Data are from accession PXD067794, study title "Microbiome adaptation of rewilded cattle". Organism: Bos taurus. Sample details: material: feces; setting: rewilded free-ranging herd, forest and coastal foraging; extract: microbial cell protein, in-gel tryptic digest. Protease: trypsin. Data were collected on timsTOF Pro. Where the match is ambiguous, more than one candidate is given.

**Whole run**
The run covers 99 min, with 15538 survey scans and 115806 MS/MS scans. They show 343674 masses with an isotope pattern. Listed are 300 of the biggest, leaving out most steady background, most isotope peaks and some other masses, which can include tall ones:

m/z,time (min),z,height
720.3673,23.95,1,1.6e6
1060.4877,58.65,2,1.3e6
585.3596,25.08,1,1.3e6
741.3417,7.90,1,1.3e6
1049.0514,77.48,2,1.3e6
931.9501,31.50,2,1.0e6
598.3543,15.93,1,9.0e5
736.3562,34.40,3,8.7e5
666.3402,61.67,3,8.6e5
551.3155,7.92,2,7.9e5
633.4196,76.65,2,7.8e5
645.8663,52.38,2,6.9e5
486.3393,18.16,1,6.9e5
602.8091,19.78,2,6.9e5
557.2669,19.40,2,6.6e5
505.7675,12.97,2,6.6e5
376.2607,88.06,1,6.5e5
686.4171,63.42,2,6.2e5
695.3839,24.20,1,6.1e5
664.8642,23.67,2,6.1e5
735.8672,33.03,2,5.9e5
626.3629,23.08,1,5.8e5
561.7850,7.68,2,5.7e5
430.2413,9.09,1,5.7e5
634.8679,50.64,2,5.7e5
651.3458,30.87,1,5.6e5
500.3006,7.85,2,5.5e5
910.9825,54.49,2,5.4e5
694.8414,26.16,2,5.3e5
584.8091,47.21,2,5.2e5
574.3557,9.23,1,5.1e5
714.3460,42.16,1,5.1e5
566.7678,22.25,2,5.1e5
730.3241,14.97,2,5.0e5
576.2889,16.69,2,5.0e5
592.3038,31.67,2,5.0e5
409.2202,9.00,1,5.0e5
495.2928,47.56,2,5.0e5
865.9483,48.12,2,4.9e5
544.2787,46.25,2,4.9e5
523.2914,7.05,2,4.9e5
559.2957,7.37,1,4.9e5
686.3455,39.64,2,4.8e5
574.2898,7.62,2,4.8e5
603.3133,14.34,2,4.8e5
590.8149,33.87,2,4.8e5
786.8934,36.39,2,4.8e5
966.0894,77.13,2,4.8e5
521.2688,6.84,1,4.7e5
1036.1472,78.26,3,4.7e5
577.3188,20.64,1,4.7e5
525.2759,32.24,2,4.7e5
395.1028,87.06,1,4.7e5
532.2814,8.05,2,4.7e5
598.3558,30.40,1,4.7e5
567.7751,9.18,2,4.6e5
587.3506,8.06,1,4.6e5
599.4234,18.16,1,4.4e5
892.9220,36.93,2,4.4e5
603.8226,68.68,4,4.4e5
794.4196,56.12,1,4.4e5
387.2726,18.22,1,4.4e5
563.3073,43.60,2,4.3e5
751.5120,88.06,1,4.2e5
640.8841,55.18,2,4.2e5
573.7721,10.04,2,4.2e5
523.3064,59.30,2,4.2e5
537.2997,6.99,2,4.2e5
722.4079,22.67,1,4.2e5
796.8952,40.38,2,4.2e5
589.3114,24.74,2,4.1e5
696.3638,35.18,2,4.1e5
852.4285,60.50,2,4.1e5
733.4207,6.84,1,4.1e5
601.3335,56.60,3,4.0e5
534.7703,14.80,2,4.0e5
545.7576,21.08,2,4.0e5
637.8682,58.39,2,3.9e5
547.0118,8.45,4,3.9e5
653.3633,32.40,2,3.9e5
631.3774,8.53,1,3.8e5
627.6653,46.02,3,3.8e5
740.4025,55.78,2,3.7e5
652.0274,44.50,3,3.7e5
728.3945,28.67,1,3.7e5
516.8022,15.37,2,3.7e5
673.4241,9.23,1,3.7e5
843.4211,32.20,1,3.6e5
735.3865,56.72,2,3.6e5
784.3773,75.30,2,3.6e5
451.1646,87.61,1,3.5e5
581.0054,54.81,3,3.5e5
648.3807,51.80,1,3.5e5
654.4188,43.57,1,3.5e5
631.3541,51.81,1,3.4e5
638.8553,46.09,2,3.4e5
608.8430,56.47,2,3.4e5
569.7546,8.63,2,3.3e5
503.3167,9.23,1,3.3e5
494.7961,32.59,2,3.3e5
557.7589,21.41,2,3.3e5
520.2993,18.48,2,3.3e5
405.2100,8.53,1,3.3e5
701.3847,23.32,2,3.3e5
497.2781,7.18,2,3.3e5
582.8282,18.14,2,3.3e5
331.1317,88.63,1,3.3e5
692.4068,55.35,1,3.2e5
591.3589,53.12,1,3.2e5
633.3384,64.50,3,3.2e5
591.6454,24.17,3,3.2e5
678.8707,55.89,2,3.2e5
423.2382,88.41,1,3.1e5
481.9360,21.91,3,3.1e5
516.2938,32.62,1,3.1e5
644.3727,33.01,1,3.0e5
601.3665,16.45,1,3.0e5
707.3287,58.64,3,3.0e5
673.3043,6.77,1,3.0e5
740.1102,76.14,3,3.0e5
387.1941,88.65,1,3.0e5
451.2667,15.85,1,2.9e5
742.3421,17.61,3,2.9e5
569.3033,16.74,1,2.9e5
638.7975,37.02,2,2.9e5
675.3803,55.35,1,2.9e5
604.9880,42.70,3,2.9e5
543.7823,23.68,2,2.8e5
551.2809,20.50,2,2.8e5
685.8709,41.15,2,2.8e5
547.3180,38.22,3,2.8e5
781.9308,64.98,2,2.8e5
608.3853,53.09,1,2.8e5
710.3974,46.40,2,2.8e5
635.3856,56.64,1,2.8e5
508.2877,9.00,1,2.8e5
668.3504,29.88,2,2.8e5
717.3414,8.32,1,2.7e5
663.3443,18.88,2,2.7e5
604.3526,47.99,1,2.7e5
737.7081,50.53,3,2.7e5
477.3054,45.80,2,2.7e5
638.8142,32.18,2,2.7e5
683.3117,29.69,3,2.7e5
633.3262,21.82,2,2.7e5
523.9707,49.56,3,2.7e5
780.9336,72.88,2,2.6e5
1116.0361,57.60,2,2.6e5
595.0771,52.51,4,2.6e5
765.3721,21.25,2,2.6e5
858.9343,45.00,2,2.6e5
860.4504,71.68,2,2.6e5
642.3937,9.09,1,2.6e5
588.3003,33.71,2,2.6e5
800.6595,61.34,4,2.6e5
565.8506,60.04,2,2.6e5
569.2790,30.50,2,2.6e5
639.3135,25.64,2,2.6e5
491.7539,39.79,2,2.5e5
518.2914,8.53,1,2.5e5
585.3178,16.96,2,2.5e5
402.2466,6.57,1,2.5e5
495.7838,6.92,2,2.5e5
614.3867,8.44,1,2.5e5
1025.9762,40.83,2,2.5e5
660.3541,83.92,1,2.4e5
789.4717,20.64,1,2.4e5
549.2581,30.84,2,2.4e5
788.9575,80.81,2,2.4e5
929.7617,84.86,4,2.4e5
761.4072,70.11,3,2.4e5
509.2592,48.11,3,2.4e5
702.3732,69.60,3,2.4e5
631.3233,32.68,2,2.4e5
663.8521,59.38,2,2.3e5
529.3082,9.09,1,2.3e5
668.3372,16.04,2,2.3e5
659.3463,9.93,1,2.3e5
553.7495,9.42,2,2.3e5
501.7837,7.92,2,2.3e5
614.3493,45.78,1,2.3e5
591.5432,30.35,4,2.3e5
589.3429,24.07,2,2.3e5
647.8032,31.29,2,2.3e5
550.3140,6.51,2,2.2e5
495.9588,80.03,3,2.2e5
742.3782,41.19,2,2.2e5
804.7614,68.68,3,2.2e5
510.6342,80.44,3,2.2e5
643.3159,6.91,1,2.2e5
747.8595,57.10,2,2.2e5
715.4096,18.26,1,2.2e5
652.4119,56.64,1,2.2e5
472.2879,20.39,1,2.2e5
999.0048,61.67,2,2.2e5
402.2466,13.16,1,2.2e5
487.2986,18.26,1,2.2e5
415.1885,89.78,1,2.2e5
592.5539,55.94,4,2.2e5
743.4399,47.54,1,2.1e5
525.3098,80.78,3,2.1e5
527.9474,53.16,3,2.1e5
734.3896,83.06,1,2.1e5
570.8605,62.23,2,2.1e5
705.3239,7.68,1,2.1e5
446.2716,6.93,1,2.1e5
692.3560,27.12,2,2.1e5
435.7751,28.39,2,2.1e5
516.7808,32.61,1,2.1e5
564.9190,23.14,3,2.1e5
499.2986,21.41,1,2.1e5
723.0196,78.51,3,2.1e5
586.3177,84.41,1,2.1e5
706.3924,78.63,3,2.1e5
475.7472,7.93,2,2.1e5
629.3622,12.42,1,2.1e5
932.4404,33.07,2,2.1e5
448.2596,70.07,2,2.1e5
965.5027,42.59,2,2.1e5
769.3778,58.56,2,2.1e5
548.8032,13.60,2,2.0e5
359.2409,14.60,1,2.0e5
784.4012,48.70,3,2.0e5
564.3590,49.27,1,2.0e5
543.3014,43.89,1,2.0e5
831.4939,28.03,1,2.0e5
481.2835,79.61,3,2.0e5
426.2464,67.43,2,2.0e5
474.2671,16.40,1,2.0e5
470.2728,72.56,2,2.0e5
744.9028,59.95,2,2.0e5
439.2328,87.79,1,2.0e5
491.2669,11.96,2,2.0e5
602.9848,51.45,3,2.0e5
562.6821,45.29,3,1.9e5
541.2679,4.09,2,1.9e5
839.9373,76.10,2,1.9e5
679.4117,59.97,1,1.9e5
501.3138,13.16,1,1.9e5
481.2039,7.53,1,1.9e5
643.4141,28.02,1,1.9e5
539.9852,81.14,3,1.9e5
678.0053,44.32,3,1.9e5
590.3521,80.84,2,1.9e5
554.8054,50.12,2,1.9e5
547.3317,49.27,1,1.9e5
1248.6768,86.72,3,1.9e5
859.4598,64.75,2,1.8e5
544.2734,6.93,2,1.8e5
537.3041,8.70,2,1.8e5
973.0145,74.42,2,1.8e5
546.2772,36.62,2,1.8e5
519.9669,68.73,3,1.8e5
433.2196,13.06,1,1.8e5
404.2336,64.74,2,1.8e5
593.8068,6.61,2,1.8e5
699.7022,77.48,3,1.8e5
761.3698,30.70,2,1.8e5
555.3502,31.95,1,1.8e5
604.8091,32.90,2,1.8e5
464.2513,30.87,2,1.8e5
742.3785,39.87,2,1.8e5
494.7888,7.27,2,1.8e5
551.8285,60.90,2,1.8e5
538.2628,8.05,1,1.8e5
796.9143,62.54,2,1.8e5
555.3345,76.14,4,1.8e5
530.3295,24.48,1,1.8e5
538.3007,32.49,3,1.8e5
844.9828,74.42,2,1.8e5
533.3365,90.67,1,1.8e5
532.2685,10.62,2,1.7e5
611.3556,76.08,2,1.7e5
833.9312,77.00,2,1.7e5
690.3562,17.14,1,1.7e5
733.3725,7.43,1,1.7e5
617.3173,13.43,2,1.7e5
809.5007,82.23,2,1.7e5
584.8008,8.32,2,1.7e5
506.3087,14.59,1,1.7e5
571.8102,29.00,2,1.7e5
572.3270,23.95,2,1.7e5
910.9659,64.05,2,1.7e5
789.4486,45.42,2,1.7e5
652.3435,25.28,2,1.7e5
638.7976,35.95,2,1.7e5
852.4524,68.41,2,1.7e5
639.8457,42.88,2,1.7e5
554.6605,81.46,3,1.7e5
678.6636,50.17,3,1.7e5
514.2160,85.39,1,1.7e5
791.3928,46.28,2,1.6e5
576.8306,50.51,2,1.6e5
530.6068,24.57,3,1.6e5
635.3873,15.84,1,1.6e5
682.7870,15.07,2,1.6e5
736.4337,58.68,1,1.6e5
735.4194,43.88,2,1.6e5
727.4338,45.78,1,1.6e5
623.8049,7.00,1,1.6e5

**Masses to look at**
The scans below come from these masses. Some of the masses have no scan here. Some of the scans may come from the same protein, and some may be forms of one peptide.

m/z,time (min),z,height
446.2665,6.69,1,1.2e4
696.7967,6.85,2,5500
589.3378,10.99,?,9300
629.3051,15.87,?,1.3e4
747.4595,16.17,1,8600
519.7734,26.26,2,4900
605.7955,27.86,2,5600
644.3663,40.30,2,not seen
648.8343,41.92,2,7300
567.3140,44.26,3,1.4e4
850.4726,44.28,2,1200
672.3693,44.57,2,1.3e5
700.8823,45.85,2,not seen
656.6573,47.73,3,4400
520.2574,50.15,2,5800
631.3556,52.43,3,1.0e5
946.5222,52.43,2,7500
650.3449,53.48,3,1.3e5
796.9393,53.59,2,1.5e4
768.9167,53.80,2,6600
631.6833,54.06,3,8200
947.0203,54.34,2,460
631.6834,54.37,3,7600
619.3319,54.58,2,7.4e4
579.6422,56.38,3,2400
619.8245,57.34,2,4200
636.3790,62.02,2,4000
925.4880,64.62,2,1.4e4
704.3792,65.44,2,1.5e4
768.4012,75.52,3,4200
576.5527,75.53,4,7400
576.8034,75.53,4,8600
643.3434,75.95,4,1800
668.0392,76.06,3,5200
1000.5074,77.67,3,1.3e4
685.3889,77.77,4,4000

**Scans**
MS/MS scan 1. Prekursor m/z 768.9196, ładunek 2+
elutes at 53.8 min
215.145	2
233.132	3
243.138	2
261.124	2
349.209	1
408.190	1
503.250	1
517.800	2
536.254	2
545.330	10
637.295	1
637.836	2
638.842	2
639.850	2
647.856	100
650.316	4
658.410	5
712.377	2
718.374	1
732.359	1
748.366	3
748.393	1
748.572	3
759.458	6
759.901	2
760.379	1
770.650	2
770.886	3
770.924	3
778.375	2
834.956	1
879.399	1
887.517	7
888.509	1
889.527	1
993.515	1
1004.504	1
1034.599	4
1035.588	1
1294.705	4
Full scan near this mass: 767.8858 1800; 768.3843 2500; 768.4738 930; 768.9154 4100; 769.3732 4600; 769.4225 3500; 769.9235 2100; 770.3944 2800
Explained peaks: y11++ 647.856, y5+ 545.330, y8+ 887.517, y7+ 759.458, y6+ 658.410, y11+ 1294.705, b5+ 650.316, y9+ 1034.599, int(PY) 261.124, y12++ 712.377, y11-H2O++ 638.842, int(PYFQ) 536.254, parent-H2O++ 759.901, y9++ 517.800, b6+ 778.375, b2+ 243.138, int(PYFQT) 637.295, y3+ 349.209, int(PYF) 408.190, b6-H2O+ 760.379, b4+ 503.250
Likeliest peptide: LQ[+0.9840]PYFQTLPVTTK, firm, 99%
From: Bactericidal permeability-increasing protein (BPI, P17453)

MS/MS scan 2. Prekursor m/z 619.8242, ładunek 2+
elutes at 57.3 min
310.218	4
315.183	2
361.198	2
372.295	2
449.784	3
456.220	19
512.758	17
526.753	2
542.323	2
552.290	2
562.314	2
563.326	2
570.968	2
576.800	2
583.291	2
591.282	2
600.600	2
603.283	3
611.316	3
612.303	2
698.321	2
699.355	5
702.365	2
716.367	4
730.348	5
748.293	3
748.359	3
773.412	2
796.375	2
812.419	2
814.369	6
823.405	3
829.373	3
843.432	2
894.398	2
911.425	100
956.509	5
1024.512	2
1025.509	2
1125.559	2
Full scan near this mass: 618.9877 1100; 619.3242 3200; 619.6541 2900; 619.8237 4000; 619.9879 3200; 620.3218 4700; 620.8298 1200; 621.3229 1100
Explained peaks: y8+ 911.425, y8++ 456.220, y9++ 512.758, y7+ 814.369, y6+ 699.355, b3-H2O+ 310.218, parent-NH3++ 611.316, y9+ M+1 1025.509, y10+ 1125.559, y7-H2O+ 796.375, y8-NH3+ 894.398, y9+ 1024.512
Likeliest peptide: ITIPN[+0.9840]FSGNFK, good, 90%; alternatively ITIPNFSGN[+0.9840]FK, speculative, 10%
The peaks do not settle the modification site.
From: Bactericidal permeability-increasing protein (BPI, P17453)

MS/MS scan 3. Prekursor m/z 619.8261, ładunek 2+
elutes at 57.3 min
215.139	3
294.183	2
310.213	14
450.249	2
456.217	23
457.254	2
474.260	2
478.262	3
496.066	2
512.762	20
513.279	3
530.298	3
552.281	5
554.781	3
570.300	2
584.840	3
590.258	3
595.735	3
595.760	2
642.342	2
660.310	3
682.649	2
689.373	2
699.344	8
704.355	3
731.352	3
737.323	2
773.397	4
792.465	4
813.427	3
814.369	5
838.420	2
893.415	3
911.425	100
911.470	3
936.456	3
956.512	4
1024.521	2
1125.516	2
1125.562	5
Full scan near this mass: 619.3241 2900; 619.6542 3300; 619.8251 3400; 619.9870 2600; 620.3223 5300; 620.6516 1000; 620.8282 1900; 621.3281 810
Same precursor as scan 2 and at about the same time. The peaks in common include that scan's y6+, y7+, y8+, y8++, y9+, y9++ and y10+.
Explained peaks: y8+ 911.425, y8++ 456.217, y9++ 512.762, b3-H2O+ 310.213, y6+ 699.344, y10+ 1125.562, y7+ 814.369, y5+ 552.281, b2+ 215.139, y8-H2O+ 893.415, b8-H2O+ 813.427, y2+ 294.183, y9+ 1024.521
Likeliest peptide: ITIPN[+0.9840]FSGNFK, firm, 99%
From: Bactericidal permeability-increasing protein (BPI, P17453)

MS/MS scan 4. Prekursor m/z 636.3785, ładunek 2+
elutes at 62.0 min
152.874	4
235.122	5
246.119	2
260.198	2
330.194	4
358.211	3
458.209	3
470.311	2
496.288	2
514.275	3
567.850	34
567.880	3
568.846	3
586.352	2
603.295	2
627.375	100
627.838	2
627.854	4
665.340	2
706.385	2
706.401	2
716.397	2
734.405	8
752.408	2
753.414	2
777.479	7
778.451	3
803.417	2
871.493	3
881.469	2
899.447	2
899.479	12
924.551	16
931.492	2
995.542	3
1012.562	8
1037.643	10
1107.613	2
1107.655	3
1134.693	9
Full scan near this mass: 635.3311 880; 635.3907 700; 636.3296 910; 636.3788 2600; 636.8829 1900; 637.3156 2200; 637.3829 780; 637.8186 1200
Explained peaks: parent-H2O++ 627.375, y10++ 567.850, y8+ 924.551, b8+ 899.479, y9+ 1037.643, y10+ 1134.693, b7-H2O+ 734.405, b9+ 1012.562, y7+ 777.479, b2+ 235.122, b3-H2O+ 330.194, int(PIF) 358.211, b7+ 752.408, b8-H2O+ 881.469, y2+ 260.198
Likeliest peptide: HPIFGSLFIIK, firm, 99%
From: Caspase-1 (CASP1, A0A3Q1MFA5)

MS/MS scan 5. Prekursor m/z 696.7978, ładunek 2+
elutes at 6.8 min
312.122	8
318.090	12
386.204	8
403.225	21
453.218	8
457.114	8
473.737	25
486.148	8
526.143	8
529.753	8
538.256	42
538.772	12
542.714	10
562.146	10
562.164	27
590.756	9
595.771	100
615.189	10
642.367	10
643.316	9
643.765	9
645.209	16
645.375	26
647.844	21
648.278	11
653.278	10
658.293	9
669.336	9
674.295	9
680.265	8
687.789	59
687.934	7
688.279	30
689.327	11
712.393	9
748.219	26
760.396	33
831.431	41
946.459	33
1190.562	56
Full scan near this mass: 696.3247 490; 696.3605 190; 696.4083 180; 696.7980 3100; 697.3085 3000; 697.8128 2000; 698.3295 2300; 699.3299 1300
Explained peaks: y10++ 595.771, parent-H2O++ 687.789, y9++ 538.256, y7+ 831.431, y8+ 946.459, y6+ 760.396, parent-NH3++ 688.279, b5+ 562.164, y5+ 645.375, b7+ 748.219, y8++ 473.737, y3+ 403.225, b3+ 318.090, b6-H2O+ 615.189, y11++ 653.278, y3-NH3+ 386.204
Likeliest peptide: SDDEDADNKVER, firm, 99%
From: Serine--tRNA ligase, cytoplasmic (SARS1, Q9GMB8)

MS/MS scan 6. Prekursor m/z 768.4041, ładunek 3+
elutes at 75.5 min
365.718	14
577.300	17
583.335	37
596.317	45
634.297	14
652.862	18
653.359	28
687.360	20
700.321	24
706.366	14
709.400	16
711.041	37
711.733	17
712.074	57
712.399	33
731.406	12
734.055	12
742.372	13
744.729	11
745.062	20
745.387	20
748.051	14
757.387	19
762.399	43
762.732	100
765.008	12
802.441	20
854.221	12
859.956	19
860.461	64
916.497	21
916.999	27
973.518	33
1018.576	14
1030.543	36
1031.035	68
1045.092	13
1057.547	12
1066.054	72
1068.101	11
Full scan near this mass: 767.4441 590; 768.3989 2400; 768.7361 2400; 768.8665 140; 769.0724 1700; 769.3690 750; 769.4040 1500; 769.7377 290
Explained peaks: parent-NH3+++ 762.732, y18++ 1066.054, y10++ 596.317, parent-H2O+++ 762.399, y18+++ 711.041, y5+ 583.335, y17++ 1030.543, y16++ 973.518, y6-H2O+ 712.399, y15++ M+1 916.999, b7+ 700.321, y15++ 916.497, y17+++ 687.360, y13++ 802.441, y14++ 859.956, y11++ 652.862, y12++ 709.400, y18-NH3++ 1057.547
Likeliest peptide: ATANNLDWLLKGEFFSLAHR, firm, 99%
From: Bactericidal permeability-increasing protein (BPI, P17453)

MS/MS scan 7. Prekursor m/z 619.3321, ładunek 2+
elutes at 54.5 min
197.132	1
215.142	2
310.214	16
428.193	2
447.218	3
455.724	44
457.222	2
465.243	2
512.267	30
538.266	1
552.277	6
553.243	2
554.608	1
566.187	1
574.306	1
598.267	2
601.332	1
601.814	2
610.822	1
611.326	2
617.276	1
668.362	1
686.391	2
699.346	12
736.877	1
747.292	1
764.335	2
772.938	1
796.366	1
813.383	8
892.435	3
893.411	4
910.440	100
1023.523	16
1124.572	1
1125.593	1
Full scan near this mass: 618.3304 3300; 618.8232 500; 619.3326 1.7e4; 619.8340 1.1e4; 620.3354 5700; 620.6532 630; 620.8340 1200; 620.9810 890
Compared with scan 2, this peptide measures about 0.98 Da lighter. Recurring here: that scan's y6+. Moved by the same mass, divided by the ion's charge: scan 2's y7+ to 813.383, y8+ to 910.440, y8++ to 455.724, y9+ to 1023.523, y9++ to 512.267.
Explained peaks: y8+ 910.440, y8++ 455.724, y9++ 512.267, y9+ 1023.523, b3-H2O+ 310.214, y6+ 699.346, y7+ 813.383, y5+ 552.277, y8-NH3+ 893.411, y8-H2O+ 892.435, b2+ 215.142, b6+ 686.391, y4+ 465.243, y7-NH3+ 796.366, y10+ 1124.572, parent-NH3++ 610.822
Likeliest peptide: ITIPNFSGNFK, firm, 99%
From: Bactericidal permeability-increasing protein (BPI, P17453)

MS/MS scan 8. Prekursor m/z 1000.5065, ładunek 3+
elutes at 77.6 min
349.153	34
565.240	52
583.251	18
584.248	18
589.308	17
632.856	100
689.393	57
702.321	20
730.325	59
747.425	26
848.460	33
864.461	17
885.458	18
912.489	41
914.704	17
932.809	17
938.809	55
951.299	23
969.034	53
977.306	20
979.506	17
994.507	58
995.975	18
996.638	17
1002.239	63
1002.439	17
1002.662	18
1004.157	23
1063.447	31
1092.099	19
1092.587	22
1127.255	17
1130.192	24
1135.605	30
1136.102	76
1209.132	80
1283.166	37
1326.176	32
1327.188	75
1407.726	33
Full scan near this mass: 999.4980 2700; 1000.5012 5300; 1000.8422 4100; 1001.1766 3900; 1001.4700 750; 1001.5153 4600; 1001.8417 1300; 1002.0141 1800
Explained peaks: y11++ 632.856, y21++ 1209.132, y20++ M+1 1136.102, b6+ 730.325, parent-H2O+++ 994.507, y12++ 689.393, y24+++ 938.809, y17++ 969.034, b5-H2O+ 565.240, y16++ 912.489, b3+ 349.153, y15++ 848.460, y24++ 1407.726, y23++ 1326.176, b9+ 1063.447, y20++ 1135.605, a6+ 702.321, y19++ 1092.099, b5+ 583.251
Likeliest peptide: GQYSFFSM[+15.9949]VIQGFNLPNSQIRPLPDK, good, 90%
From: Bactericidal permeability-increasing protein (BPI, P17453)

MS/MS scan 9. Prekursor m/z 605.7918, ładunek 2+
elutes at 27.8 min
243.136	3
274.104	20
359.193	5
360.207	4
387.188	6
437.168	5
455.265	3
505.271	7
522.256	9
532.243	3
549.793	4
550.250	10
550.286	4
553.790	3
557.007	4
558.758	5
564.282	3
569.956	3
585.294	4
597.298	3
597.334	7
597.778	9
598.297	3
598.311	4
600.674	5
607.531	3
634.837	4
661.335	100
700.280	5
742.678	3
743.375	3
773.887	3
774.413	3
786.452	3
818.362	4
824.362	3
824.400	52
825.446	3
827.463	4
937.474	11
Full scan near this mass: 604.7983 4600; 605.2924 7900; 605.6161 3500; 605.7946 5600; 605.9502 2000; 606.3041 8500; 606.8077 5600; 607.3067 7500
Explained peaks: y5+ 661.335, y6+ 824.400, b3+ 274.104, y7+ 937.474, b5+ 550.250, a5+ 522.256, y5-CH4SO+ 597.334, b4+ 387.188, a4+ 359.193, int(EI) 243.136, b5-H2O+ 532.243, y4+ 564.282
Likeliest peptide: SGEIYPIM[+15.9949]ER, good, 90%
From: Caspase-1 (CASP1, A0A3Q1MFA5)

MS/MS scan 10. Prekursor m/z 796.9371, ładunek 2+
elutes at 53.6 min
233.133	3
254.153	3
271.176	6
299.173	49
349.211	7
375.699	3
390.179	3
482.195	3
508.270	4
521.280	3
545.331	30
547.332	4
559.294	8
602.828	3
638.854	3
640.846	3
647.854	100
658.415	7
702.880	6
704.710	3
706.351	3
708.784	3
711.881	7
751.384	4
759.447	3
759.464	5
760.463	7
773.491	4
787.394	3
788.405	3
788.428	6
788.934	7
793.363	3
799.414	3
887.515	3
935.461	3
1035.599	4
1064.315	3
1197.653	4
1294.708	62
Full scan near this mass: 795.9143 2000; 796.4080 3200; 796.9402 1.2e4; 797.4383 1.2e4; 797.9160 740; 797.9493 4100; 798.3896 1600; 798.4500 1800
Relative to scan 1, this peptide measures about 56.04 Da heavier. Recurring here: scan 1's y3+, y5+, y6+, y7+, y8+, y11+ and y11++. Shifted by that mass: scan 1's b2+ to 299.173, b4+ to 559.294, b5+ to 706.351.
Explained peaks: y11++ 647.854, y11+ 1294.708, b2+ 299.173, y5+ 545.331, b4+ 559.294, parent-NH3++ M+1 788.934, y12++ 711.881, y3+ 349.211, y6+ 658.415, y12-H2O++ 702.880, a2+ 271.176, parent-NH3++ 788.428, y7+ 759.464, y10+ 1197.653, y8+ 887.515, b5+ 706.351, b7+ 935.461, y11-H2O++ 638.854
Likeliest peptide: [+57.0215]-LQPYFQTLPVTTK, good, 85%
From: Bactericidal permeability-increasing protein (BPI, P17453)

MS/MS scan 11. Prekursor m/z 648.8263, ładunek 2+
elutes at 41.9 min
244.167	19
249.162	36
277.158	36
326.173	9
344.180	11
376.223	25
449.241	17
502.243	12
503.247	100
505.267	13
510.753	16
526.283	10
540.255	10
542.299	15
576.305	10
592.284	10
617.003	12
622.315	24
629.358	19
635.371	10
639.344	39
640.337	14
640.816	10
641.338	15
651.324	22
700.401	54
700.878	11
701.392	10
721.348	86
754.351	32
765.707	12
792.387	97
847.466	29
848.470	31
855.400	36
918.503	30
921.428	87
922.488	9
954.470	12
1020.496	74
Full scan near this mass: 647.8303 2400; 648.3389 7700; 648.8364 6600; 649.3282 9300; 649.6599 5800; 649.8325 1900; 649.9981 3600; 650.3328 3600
Explained peaks: y5+ 503.247, y8+ 792.387, y9+ 921.428, y7+ 721.348, y10+ 1020.496, a2+ 249.162, b2+ 277.158, b3+ 376.223, y10++ 510.753, b4+ 505.267, y10-NH3++ 502.243, b5+ 576.305, y11++ 592.284
Likeliest peptide: LYVEAAFPGDSK, firm, 99%
From: Neprilysin (MME, E1BPL8)

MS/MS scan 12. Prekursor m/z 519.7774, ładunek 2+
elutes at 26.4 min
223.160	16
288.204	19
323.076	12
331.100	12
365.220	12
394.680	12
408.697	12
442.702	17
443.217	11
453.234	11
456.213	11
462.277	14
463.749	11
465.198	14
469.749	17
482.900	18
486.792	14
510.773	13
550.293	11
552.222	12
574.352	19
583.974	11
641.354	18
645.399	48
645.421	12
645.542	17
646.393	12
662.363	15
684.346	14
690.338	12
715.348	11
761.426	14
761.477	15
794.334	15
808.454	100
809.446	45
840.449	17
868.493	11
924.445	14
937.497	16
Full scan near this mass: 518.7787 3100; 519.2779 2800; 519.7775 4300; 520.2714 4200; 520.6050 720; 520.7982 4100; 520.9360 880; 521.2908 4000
Explained peaks: y7+ 808.454, y6+ 645.399, y5+ 574.352, y8+ 937.497, b4+ 465.198, parent-H2O++ 510.773
Likeliest peptide: TEYALNSIK, firm, 98%
From: Neprilysin (MME, E1BPL8)

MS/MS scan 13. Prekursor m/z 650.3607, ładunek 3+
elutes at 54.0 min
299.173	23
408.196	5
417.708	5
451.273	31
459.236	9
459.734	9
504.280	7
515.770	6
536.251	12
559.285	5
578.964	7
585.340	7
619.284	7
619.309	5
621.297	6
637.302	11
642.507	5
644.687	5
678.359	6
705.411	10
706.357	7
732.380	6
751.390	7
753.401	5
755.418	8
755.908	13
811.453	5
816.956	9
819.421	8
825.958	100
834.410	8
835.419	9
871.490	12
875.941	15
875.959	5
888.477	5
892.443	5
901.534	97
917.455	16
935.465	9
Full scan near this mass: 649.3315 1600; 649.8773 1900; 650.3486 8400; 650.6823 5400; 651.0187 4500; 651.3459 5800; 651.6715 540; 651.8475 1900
Explained peaks: y14++ 825.958, y8+ 901.534, y8++ 451.273, b2+ 299.173, b7-H2O+ 917.455, int(QPYF) 536.251, int(PYFQT) 637.302, y6+ 705.411, y14-H2O++ 816.956, b7+ 935.465, b6+ 834.410, b5+ 706.357, a5+ 678.359, b4+ 559.285, parent-NH3+++ 644.687
Likeliest peptide: [+57.0215]-LQPYFQTLPVTTKLDK, speculative, 35%
From: Bactericidal permeability-increasing protein (BPI, P17453), if the peptide is right

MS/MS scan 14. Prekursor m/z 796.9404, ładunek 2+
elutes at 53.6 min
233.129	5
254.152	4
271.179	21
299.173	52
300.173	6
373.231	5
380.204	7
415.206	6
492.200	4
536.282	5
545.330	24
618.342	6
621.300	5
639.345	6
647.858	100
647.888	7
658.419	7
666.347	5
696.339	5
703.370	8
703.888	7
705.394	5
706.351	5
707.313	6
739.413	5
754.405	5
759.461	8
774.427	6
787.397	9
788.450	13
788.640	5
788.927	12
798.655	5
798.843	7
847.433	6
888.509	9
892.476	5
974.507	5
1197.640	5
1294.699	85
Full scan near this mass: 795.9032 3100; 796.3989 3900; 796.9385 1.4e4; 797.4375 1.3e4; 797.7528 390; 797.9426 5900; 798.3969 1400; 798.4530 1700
The same precursor as scan 10 and at about the same time. Shared peaks include scan 10's b2+, b5+, y5+, y6+, y7+, y10+, y11+ and y11++.
Explained peaks: y11++ 647.858, y11+ 1294.699, b2+ 299.173, y5+ 545.330, a2+ 271.179, y12-NH3++ 703.370, y7+ 759.461, y6+ 658.419, y11-NH3++ 639.345, y10+ 1197.640, b5+ 706.351
Likeliest peptide: [+57.0215]-LQPYFQTLPVTTK, fair, 70%
From: Bactericidal permeability-increasing protein (BPI, P17453), if the peptide is right

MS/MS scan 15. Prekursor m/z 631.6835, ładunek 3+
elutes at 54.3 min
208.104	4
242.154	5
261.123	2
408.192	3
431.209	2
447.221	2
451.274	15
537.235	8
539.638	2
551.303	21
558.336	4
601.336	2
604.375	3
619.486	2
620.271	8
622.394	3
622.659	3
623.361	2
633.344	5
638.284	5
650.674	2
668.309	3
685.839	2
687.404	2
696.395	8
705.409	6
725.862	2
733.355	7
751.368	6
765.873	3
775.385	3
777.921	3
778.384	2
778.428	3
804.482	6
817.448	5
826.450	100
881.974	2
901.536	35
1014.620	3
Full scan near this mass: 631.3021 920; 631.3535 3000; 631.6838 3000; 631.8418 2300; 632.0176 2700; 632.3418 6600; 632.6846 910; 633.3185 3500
Compared with scan 1, this peptide measures about 356.20 Da heavier. Shared peaks include scan 1's b6+. Moved by the same mass: that scan's y3+ to 705.409 (y6+ here), y5+ to 901.536 (y8+ here), y6+ to 1014.620 (y9+ here).
Explained peaks: y14++ 826.450, y8+ 901.536, y14+++ 551.303, y8++ 451.274, int(PYFQ[+0.9840]) 537.235, y12++ 696.395, y6+ 705.409, y7+ 804.482, int(PYFQ[+0.9840]TL) 751.368, int(PYFQ[+0.9840]T) 638.284, y14-H2O++ 817.448, b2+ 242.154, y10++ 558.336, y9+ 1014.620, int(PYF) 408.192, y13++ M+1 778.428, y5+ 604.375, y13++ 777.921, y6-H2O+ 687.404, b6+ 778.384, y15-NH3++ 881.974, int(PY) 261.123
Likeliest peptide: LQPYFQ[+0.9840]TLPVTTKLDK, firm, 98%
From: Bactericidal permeability-increasing protein (BPI, P17453)

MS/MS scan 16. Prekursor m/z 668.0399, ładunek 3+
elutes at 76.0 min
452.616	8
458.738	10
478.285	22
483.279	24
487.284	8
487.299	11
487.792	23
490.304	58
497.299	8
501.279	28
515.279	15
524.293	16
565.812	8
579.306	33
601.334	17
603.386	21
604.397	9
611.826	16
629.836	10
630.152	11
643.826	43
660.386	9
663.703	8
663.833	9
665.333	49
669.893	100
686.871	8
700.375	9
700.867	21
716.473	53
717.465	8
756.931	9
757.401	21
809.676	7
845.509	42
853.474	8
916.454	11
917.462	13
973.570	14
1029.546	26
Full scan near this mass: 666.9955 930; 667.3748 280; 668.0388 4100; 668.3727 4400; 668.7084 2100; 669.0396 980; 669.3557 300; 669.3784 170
Explained peaks: y4+ 490.304, y6+ 716.473, b5+ 665.333, b11++ 643.826, y7+ 845.509, b10++ 579.306, b4-NH3+ 501.279, b9+ 1029.546, y8-H2O++ 478.285, y5+ 603.386, b5-CH4SO+ 601.334, b9++ 515.279, y8+ 973.570, b8+ M+1 917.462, b8+ 916.454, b8++ 458.738, b12++ 700.375, y12-H2O++ 660.386, y8++ 487.284
Likeliest peptide: LKEFM[+15.9949]PPGLQELIPFVK, good, 90%
From: Serine--tRNA ligase, cytoplasmic (SARS1, Q9GMB8)

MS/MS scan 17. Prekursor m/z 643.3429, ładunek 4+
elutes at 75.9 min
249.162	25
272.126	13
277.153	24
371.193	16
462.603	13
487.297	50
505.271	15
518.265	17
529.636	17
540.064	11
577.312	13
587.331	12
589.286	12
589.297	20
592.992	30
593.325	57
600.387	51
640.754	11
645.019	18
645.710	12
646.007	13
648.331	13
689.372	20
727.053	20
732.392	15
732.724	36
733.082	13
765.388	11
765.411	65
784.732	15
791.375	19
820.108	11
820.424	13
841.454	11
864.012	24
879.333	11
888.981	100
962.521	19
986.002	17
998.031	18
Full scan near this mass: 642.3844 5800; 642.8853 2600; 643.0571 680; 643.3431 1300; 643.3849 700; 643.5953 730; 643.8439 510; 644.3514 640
Explained peaks: y16++ 888.981, y21+++ 765.411, y16+++ M+1 593.325, y5+ 600.387, y4+ 487.297, y20+++ M+1 732.724, y16+++ 592.992, a2+ 249.162, b2+ 277.153, y19+++ 689.372, y17++ 962.521, y18++ 998.031, b18++ 986.002, int(VEAA) 371.193, y20+++ 732.392, b4+ 505.271, int(EAA) 272.126
Likeliest peptide: LYVEAAFPGDSKHVVEDLIAQIR, good, 90%
From: Neprilysin (MME, E1BPL8)

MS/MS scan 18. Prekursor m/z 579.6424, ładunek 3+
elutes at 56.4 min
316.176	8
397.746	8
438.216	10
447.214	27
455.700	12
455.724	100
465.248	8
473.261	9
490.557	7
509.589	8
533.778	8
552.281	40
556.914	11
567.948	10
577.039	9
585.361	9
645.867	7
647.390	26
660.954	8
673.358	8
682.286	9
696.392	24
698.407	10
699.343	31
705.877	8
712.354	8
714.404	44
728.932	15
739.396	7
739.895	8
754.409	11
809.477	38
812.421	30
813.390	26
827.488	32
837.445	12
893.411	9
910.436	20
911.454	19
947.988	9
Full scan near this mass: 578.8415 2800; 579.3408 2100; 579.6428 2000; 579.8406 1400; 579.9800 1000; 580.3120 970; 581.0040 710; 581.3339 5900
Relative to scan 7, this peptide measures about 499.26 Da heavier. Shared peaks include scan 7's y4+, y5+, y6+, y7+, y8+ and y8++. Shifted by that mass: that scan's b2+ to 714.404 (b6+ here).
Explained peaks: y8++ 455.724, b6+ 714.404, y5+ 552.281, b7-H2O+ 809.477, b7+ 827.488, y6+ 699.343, y8-NH3++ 447.214, y7+ 813.390, b6-H2O+ 696.392, y8+ 910.436, y8-NH3+ 893.411, y4+ 465.248, y13-NH3++ M+1 739.895, y13-NH3++ 739.396
Likeliest peptide: ELEKITIPNFSGNFK, good, 90%
From: Bactericidal permeability-increasing protein (BPI, P17453)

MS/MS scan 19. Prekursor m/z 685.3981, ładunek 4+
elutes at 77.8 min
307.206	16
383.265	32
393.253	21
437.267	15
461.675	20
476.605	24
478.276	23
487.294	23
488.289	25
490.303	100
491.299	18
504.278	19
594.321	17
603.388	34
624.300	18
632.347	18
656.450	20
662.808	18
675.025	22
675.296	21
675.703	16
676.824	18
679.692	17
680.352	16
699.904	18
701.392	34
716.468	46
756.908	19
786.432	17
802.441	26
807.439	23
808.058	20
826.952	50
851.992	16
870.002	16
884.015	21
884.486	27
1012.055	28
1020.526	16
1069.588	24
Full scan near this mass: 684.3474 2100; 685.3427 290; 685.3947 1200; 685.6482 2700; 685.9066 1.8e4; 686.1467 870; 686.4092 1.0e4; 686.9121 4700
Relative to scan 16, the neutral mass is about 736.47 Da heavier. Recurring here: that scan's y4+, y5+, y6+ and y8++. Shifted by that mass, divided by the ion's charge: scan 16's b8++ to 826.952 (b15++ here), b11++ to 1012.055 (b18++ here).
Explained peaks: y4+ 490.303, b15++ 826.952, y6+ 716.468, y5+ 603.388, b12++ 701.392, b4+ 383.265, b18++ 1012.055, y8-H2O++ 478.276, y8++ 487.294, y14-H2O++ 807.439, b18+++ 675.025, y3+ 393.253
Likeliest peptide: GILVPEKLKEFM[+15.9949]PPGLQELIPFVK, good, 90%
From: Serine--tRNA ligase, cytoplasmic (SARS1, Q9GMB8)

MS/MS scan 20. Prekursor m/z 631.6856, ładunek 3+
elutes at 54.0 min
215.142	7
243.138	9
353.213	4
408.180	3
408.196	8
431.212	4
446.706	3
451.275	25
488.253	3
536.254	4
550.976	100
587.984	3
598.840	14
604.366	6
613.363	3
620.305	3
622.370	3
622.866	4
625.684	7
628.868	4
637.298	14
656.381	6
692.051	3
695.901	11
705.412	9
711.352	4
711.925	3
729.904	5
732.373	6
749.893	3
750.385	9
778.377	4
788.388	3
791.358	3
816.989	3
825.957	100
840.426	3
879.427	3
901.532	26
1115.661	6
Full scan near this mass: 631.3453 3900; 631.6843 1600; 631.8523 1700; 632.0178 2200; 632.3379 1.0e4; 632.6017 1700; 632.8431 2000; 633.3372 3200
Same precursor as scan 15 and at about the same time. A modification may sit on another residue here, which would move the fragments between the two sites. The peaks in common include scan 15's b6+, y5+, y6+, y8+ and y8++.
Explained peaks: y14+++ 550.976, y14++ 825.957, y8+ 901.532, y8++ 451.275, int(PYFQT) 637.298, y12++ 695.901, y6+ 705.412, a6+ 750.385, b2+ 243.138, parent-H2O+++ 625.684, a2+ 215.142, y5+ 604.366, y10+ 1115.661, int(PYFQ) 536.254, b6+ 778.377, y11++ M+1 622.866, y6++ 353.213, y11++ 622.370, b7+ 879.427, y11-H2O++ 613.363
Likeliest peptide: LQ[+0.9840]PYFQTLPVTTKLDK, good, 95%
From: Bactericidal permeability-increasing protein (BPI, P17453)

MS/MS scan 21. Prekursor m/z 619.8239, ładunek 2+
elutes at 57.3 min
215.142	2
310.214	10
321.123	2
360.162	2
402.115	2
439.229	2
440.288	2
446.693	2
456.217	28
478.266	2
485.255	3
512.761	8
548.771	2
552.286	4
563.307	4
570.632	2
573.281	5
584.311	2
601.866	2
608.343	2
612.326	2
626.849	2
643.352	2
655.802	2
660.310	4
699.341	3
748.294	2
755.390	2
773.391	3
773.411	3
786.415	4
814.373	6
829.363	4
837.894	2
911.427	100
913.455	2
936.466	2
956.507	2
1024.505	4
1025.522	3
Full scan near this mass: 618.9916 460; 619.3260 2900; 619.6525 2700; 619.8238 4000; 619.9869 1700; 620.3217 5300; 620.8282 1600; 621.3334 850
The same precursor as scan 2 and at about the same time. Shared peaks include that scan's y6+, y7+, y8+, y8++, y9+ and y9++.
Explained peaks: y8+ 911.427, y8++ 456.217, b3-H2O+ 310.214, y9++ 512.761, y7+ 814.373, y9+ 1024.505, y5+ 552.286, y6+ 699.341, b2+ 215.142
Likeliest peptide: ITIPN[+0.9840]FSGNFK, fair, 70%
From: Bactericidal permeability-increasing protein (BPI, P17453), if the peptide is right

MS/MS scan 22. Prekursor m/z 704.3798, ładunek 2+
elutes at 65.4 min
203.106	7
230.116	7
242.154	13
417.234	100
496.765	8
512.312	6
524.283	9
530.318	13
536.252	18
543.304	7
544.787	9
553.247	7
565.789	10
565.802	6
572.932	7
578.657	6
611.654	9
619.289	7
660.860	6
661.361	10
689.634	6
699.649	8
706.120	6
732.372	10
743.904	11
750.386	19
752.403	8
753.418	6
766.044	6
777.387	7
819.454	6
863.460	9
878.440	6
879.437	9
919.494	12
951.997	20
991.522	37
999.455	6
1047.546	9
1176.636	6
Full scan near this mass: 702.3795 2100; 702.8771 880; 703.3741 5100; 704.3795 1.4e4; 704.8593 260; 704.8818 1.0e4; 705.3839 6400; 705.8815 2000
Explained peaks: y4+ 417.234, b8+ 991.522, int(PYFQTL) 750.386, int(QPYF) 536.252, y5+ 530.318, b6+ 777.387, int(QT) 230.116, b7+ 878.440, y5-H2O+ 512.312
Likeliest peptide: LQPYFQTLPVTT, good, 90%
From: Bactericidal permeability-increasing protein (BPI, P17453)

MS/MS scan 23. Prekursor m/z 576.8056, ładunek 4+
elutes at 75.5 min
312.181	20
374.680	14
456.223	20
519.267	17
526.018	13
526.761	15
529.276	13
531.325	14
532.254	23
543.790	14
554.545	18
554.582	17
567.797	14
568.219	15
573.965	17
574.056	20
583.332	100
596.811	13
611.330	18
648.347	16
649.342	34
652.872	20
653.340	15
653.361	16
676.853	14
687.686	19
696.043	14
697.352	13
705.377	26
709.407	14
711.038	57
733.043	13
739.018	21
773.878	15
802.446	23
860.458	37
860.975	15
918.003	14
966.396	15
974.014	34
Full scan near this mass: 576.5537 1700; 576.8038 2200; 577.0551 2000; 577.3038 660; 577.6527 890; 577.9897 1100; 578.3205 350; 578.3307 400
Explained peaks: y5+ 583.332, y18+++ 711.038, y7-NH3+ 860.458, b12++ 649.342, y13++ 802.446, y2+ 312.181, y11++ 652.872, y15+++ 611.330, y12++ 709.407
Likeliest peptide: ATANNLDWLLKGEFFSLAHR with an M+1 precursor, fair, 70%
From: Bactericidal permeability-increasing protein (BPI, P17453), if the peptide is right

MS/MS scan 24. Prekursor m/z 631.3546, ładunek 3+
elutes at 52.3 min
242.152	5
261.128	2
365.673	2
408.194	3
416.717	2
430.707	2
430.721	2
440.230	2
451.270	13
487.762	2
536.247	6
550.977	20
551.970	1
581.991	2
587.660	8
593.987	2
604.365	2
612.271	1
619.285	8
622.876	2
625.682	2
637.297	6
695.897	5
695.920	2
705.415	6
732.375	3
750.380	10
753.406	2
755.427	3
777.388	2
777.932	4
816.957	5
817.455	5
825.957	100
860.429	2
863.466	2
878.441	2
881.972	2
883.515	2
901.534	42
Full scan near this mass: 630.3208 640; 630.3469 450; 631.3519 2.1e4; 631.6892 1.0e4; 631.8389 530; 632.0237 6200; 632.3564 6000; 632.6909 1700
Compared with scan 15, the neutral mass is about 0.99 Da lighter. Recurring here: scan 15's b2+, y5+, y6+, y8+ and y8++. Shifted by that mass, divided by the ion's charge: that scan's b6+ to 777.388, y12++ to 695.897, y14++ to 825.957, y14+++ to 550.977.
Explained peaks: y14++ 825.957, y8+ 901.534, y14+++ 550.977, y8++ 451.270, int(PYFQTL) 750.380, y6+ 705.415, int(PYFQT) 637.297, int(QPYF) 536.247, y12++ 695.897, b2+ 242.152, y14-NH3++ 817.455, y14-H2O++ 816.957, int(PYF) 408.194, b7-H2O+ 860.429, parent-NH3+++ 625.682, y5+ 604.365, b7+ 878.441, y8-H2O+ 883.515, b6+ 777.388
Likeliest peptide: LQPYFQTLPVTTKLDK, good, 90%
From: Bactericidal permeability-increasing protein (BPI, P17453)

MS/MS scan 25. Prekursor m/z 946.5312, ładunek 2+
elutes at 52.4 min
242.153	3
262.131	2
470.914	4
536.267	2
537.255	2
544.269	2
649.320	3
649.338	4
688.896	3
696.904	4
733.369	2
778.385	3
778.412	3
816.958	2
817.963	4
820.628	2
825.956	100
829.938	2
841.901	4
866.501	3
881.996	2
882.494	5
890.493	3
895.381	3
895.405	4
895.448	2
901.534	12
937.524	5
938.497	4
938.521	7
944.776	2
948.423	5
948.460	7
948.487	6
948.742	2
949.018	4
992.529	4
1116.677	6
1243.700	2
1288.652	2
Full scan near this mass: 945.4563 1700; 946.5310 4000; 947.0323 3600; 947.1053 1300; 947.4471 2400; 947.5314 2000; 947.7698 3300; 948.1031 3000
Same neutral mass as scan 24, in a different charge state and at about the same time. Recurring here: scan 24's b2+, y8+ and y14++.
Explained peaks: y14++ 825.956, y8+ 901.534, parent-H2O++ 937.524, b5+ 649.338, b2+ 242.153, y14-H2O++ 816.958
Likeliest peptide: LQPYFQTLPVTTKLDK, tentative, 60%
From: Bactericidal permeability-increasing protein (BPI, P17453), if the peptide is right

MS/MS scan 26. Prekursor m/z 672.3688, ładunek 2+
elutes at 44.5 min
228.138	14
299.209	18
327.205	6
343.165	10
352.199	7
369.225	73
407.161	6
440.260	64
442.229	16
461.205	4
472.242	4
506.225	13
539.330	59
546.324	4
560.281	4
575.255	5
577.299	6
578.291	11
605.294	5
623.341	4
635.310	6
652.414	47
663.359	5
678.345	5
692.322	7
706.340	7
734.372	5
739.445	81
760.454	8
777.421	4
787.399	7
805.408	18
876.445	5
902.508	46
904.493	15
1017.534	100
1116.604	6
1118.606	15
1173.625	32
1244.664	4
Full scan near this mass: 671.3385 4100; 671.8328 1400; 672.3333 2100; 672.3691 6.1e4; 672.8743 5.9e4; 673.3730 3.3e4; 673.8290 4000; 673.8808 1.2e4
Explained peaks: y9+ 1017.534, y7+ 739.445, y3+ 369.225, y4+ 440.260, y5+ 539.330, y6+ 652.414, y8+ 902.508, y11+ 1173.625, a4+ 299.209, b8+ 805.408, b5+ 442.229, y3-NH3+ 352.199, b8-H2O+ 787.399, b7+ 692.322, a6+ 577.299, y10+ 1116.604, b4+ 327.205, parent-H2O++ 663.359, b6+ 605.294, y12+ 1244.664
Likeliest peptide: VAGVDYSLVAPPR, firm, 99%
From: Bactericidal permeability-increasing protein (BPI, P17453)

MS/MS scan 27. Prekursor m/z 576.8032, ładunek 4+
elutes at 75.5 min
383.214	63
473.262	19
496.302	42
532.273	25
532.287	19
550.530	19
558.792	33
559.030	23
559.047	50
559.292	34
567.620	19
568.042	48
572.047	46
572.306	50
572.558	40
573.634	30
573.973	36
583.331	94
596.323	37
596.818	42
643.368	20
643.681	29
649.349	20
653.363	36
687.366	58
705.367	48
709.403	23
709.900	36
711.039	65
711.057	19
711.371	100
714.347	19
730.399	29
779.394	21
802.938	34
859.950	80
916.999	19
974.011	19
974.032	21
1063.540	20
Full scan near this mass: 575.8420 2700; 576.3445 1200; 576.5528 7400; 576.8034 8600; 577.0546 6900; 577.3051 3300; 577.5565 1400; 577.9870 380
Explained peaks: y18+++ M+1 711.371, y5+ 583.331, y14++ 859.950, y18+++ 711.039, y3+ 383.214, y17+++ 687.366, parent-NH3++++ 572.306, y19++++ M+1 559.047, b13-NH3++ 705.367, parent-H2O++++ 572.047, y4+ 496.302, parent-NH3++++ M+1 572.558, y10++ 596.323, y14+++ M+1 573.973, y12++ M+1 709.900, y19++++ 558.792, y14+++ 573.634, y6+ 730.399, y9++ 532.273, y12++ 709.403, y9+ 1063.540, b12++ 649.349, y12+++ 473.262
Likeliest peptide: ATANNLDWLLKGEFFSLAHR with an M+1 precursor, good, 85%; alternatively ATANN[+0.9840]LDWLLKGEFFSLAHR, speculative, 10%
Either deamidation, or the instrument picked a heavier isotope.
From: Bactericidal permeability-increasing protein (BPI, P17453)

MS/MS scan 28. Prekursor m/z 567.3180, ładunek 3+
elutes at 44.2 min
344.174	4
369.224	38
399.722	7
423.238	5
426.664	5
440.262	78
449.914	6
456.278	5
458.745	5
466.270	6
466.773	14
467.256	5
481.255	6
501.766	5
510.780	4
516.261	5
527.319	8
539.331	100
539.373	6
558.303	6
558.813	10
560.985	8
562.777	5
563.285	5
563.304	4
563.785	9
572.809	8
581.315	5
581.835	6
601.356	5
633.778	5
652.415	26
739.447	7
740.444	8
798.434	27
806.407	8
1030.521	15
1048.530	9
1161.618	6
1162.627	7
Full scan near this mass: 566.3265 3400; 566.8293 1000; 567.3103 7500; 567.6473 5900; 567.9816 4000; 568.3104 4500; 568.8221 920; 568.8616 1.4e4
Against scan 26, this peptide measures about 356.21 Da heavier. Recurring here: scan 26's y3+, y4+, y5+, y6+ and y7+. Shifted by that mass: that scan's b5+ to 798.434 (b8+ here), b7+ to 1048.530 (b10+ here), b8+ to 1161.618 (b11+ here).
Explained peaks: y5+ 539.331, y4+ 440.262, y3+ 369.224, b8+ 798.434, y6+ 652.415, b10-H2O+ 1030.521, y10++ 558.813, b10+ 1048.530, b5+ 527.319, b11+ M+1 1162.627, b8++ 399.722, y7+ 739.447, b11+ 1161.618, b9++ 481.255, b4+ 456.278, b10-NH3++ 516.261, b11++ 581.315, y4-NH3+ 423.238
Likeliest peptide: LDKVAGVDYSLVAPPR, firm, 99%
From: Bactericidal permeability-increasing protein (BPI, P17453)

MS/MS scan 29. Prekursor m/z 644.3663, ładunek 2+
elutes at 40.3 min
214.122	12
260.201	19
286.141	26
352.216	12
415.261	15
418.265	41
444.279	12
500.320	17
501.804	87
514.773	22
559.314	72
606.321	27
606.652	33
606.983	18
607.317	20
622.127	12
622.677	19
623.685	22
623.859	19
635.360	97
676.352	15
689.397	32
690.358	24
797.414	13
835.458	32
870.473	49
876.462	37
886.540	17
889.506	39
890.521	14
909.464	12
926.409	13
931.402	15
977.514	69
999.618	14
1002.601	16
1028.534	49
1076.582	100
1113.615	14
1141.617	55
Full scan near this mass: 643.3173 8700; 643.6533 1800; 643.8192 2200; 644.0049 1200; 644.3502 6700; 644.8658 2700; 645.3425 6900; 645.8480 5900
Explained peaks: parent-H2O++ 635.360, y9++ 501.804, y10++ 559.314, b11+ 1141.617, b10+ 1028.534, b8+ 870.473, y4+ 418.265, y8+ 889.506, y6+ 689.397, b3+ 286.141, b10++ 514.773, y2+ 260.201, y9+ 1002.601
Likeliest peptide: GLDLSIRDASIK, firm, 99%
From: Bactericidal permeability-increasing protein (BPI, P17453)

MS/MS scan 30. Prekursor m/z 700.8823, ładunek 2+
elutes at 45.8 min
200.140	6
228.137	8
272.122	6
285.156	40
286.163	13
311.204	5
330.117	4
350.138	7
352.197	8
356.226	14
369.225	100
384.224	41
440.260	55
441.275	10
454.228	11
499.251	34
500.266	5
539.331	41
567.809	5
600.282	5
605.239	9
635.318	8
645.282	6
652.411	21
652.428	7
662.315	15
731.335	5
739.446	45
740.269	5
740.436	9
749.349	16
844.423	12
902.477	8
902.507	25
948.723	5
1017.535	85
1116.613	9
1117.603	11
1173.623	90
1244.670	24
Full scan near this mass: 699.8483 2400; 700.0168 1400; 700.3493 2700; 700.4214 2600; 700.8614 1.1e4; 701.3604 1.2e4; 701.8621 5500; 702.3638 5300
Relative to scan 26, the neutral mass is about 57.03 Da heavier. Shared peaks include scan 26's y5+, y6+, y7+, y8+, y9+, y10+, y11+ and y12+. Shifted by that mass: scan 26's b4+ to 384.224, b5+ to 499.251, b6+ to 662.315, b7+ to 749.349.
Explained peaks: y3+ 369.225, y11+ 1173.623, y9+ 1017.535, y4+ 440.260, y7+ 739.446, b4+ 384.224, y5+ 539.331, b3+ 285.156, b5+ 499.251, y8+ 902.507, y12+ 1244.670, y6+ 652.411, b7+ 749.349, b6+ 662.315, a4+ 356.226, b8-H2O+ 844.423, y10+ 1116.613, y3-NH3+ 352.197, b2+ 228.137, int(GVD) 272.122, a2+ 200.140, y9-H2O++ 500.266, b7-H2O+ 731.335
Likeliest peptide: [+57.0215]-VAGVDYSLVAPPR, good, 90%
From: Bactericidal permeability-increasing protein (BPI, P17453)

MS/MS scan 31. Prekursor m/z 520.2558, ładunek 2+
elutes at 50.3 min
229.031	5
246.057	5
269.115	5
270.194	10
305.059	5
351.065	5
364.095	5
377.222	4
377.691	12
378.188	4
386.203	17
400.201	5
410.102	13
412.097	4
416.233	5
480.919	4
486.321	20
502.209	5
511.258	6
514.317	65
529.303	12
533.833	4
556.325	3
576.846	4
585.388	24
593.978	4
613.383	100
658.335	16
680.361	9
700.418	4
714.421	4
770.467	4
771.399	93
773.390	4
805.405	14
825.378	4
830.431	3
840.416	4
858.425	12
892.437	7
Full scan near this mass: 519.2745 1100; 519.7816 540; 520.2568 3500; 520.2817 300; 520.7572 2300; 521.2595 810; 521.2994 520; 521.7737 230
Explained peaks: y6+ 658.335, y7+ 805.405, y5+ 529.303, y8+ 892.437, parent-H2O++ 511.258
Likeliest peptide: FSFELPDGK, good, 90%
From: Caspase-1 (CASP1, A0A3Q1MFA5)

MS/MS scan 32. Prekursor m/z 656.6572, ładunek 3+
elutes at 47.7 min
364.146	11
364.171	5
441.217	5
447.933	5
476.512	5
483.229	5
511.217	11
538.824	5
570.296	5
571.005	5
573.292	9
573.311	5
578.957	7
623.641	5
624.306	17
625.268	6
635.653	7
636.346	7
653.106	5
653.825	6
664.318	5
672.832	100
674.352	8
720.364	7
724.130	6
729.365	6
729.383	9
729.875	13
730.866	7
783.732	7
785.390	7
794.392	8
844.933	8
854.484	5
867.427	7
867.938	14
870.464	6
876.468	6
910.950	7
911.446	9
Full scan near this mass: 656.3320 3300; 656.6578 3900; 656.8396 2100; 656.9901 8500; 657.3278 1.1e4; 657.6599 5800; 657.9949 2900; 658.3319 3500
Explained peaks: y12++ 672.832, b5+ 624.306, b4+ 511.217, y5+ 573.292, y16++ M+1 911.446, y13++ 729.383, y16++ 910.950, y14-NH3++ 785.390, y13-H2O++ 720.364, y15++ 867.427, b3-H2O+ 364.171, y12-NH3++ 664.318
Likeliest peptide: FSFELPDGKVQM[+15.9949]PTAER, good, 90%
From: Caspase-1 (CASP1, A0A3Q1MFA5)

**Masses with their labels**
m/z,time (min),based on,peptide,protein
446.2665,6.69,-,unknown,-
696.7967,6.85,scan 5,SDDEDADNKVER,SARS1
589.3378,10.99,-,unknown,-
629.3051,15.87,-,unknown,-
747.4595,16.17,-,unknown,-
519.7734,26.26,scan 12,TEYALNSIK,MME
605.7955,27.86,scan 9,SGEIYPIM[+15.9949]ER,CASP1
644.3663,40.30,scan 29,GLDLSIRDASIK,BPI
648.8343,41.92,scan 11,LYVEAAFPGDSK,MME
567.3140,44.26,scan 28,LDKVAGVDYSLVAPPR,BPI
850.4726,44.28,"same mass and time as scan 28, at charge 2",LDKVAGVDYSLVAPPR,BPI
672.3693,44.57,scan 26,VAGVDYSLVAPPR,BPI
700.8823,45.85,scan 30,[+57.0215]-VAGVDYSLVAPPR,BPI
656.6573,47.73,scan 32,FSFELPDGKVQM[+15.9949]PTAER,CASP1
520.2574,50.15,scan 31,FSFELPDGK,CASP1
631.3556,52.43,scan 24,LQPYFQTLPVTTKLDK,BPI
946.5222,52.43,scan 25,LQPYFQTLPVTTKLDK (uncertain),"BPI, if the peptide is right"
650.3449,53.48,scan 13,[+57.0215]-LQPYFQTLPVTTKLDK (only a guess),"BPI, if the peptide is right"
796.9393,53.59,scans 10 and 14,[+57.0215]-LQPYFQTLPVTTK,BPI
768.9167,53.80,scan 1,LQ[+0.9840]PYFQTLPVTTK,BPI
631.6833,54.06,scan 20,LQ[+0.9840]PYFQTLPVTTKLDK,BPI
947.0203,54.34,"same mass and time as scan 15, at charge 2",LQPYFQ[+0.9840]TLPVTTKLDK,BPI
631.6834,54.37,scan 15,LQPYFQ[+0.9840]TLPVTTKLDK,BPI
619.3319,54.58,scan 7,ITIPNFSGNFK,BPI
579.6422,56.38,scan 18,ELEKITIPNFSGNFK,BPI
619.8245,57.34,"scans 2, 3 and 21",ITIPN[+0.9840]FSGNFK,BPI
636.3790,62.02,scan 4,HPIFGSLFIIK,CASP1
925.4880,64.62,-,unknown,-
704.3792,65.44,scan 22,LQPYFQTLPVTT,BPI
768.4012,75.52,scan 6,ATANNLDWLLKGEFFSLAHR,BPI
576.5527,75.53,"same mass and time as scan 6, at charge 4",ATANNLDWLLKGEFFSLAHR,BPI
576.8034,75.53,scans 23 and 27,ATANNLDWLLKGEFFSLAHR with an M+1 precursor,BPI
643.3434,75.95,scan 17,LYVEAAFPGDSKHVVEDLIAQIR,MME
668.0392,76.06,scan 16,LKEFM[+15.9949]PPGLQELIPFVK,SARS1
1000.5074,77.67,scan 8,GQYSFFSM[+15.9949]VIQGFNLPNSQIRPLPDK,BPI
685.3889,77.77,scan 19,GILVPEKLKEFM[+15.9949]PPGLQELIPFVK,SARS1

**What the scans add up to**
- Scans 1, 2, 3, 6, 7, 8, 10, 15, 18, 20, 22, 24, 26, 27, 28, 29 and 30: 10 peptides of Bactericidal permeability-increasing protein (BPI, P17453). These scans cover residues 54-68, 75-112 and 212-260 of its 482 residues. Scans 13, 14, 21, 23 and 25 may belong here too.
- Scans 4, 9, 31 and 32: 4 peptides of Caspase-1 (CASP1, A0A3Q1MFA5). These scans cover residues 148-157, 341-351 and 374-390 of its 403 residues.
- Scans 5, 16 and 19: 3 peptides of Serine--tRNA ligase, cytoplasmic (SARS1, Q9GMB8). These scans cover residues 146-157 and 449-472 of its 514 residues.
- Scans 11, 12 and 17: 3 peptides of Neprilysin (MME, E1BPL8). These scans cover residues 426-448 and 700-708 of its 750 residues.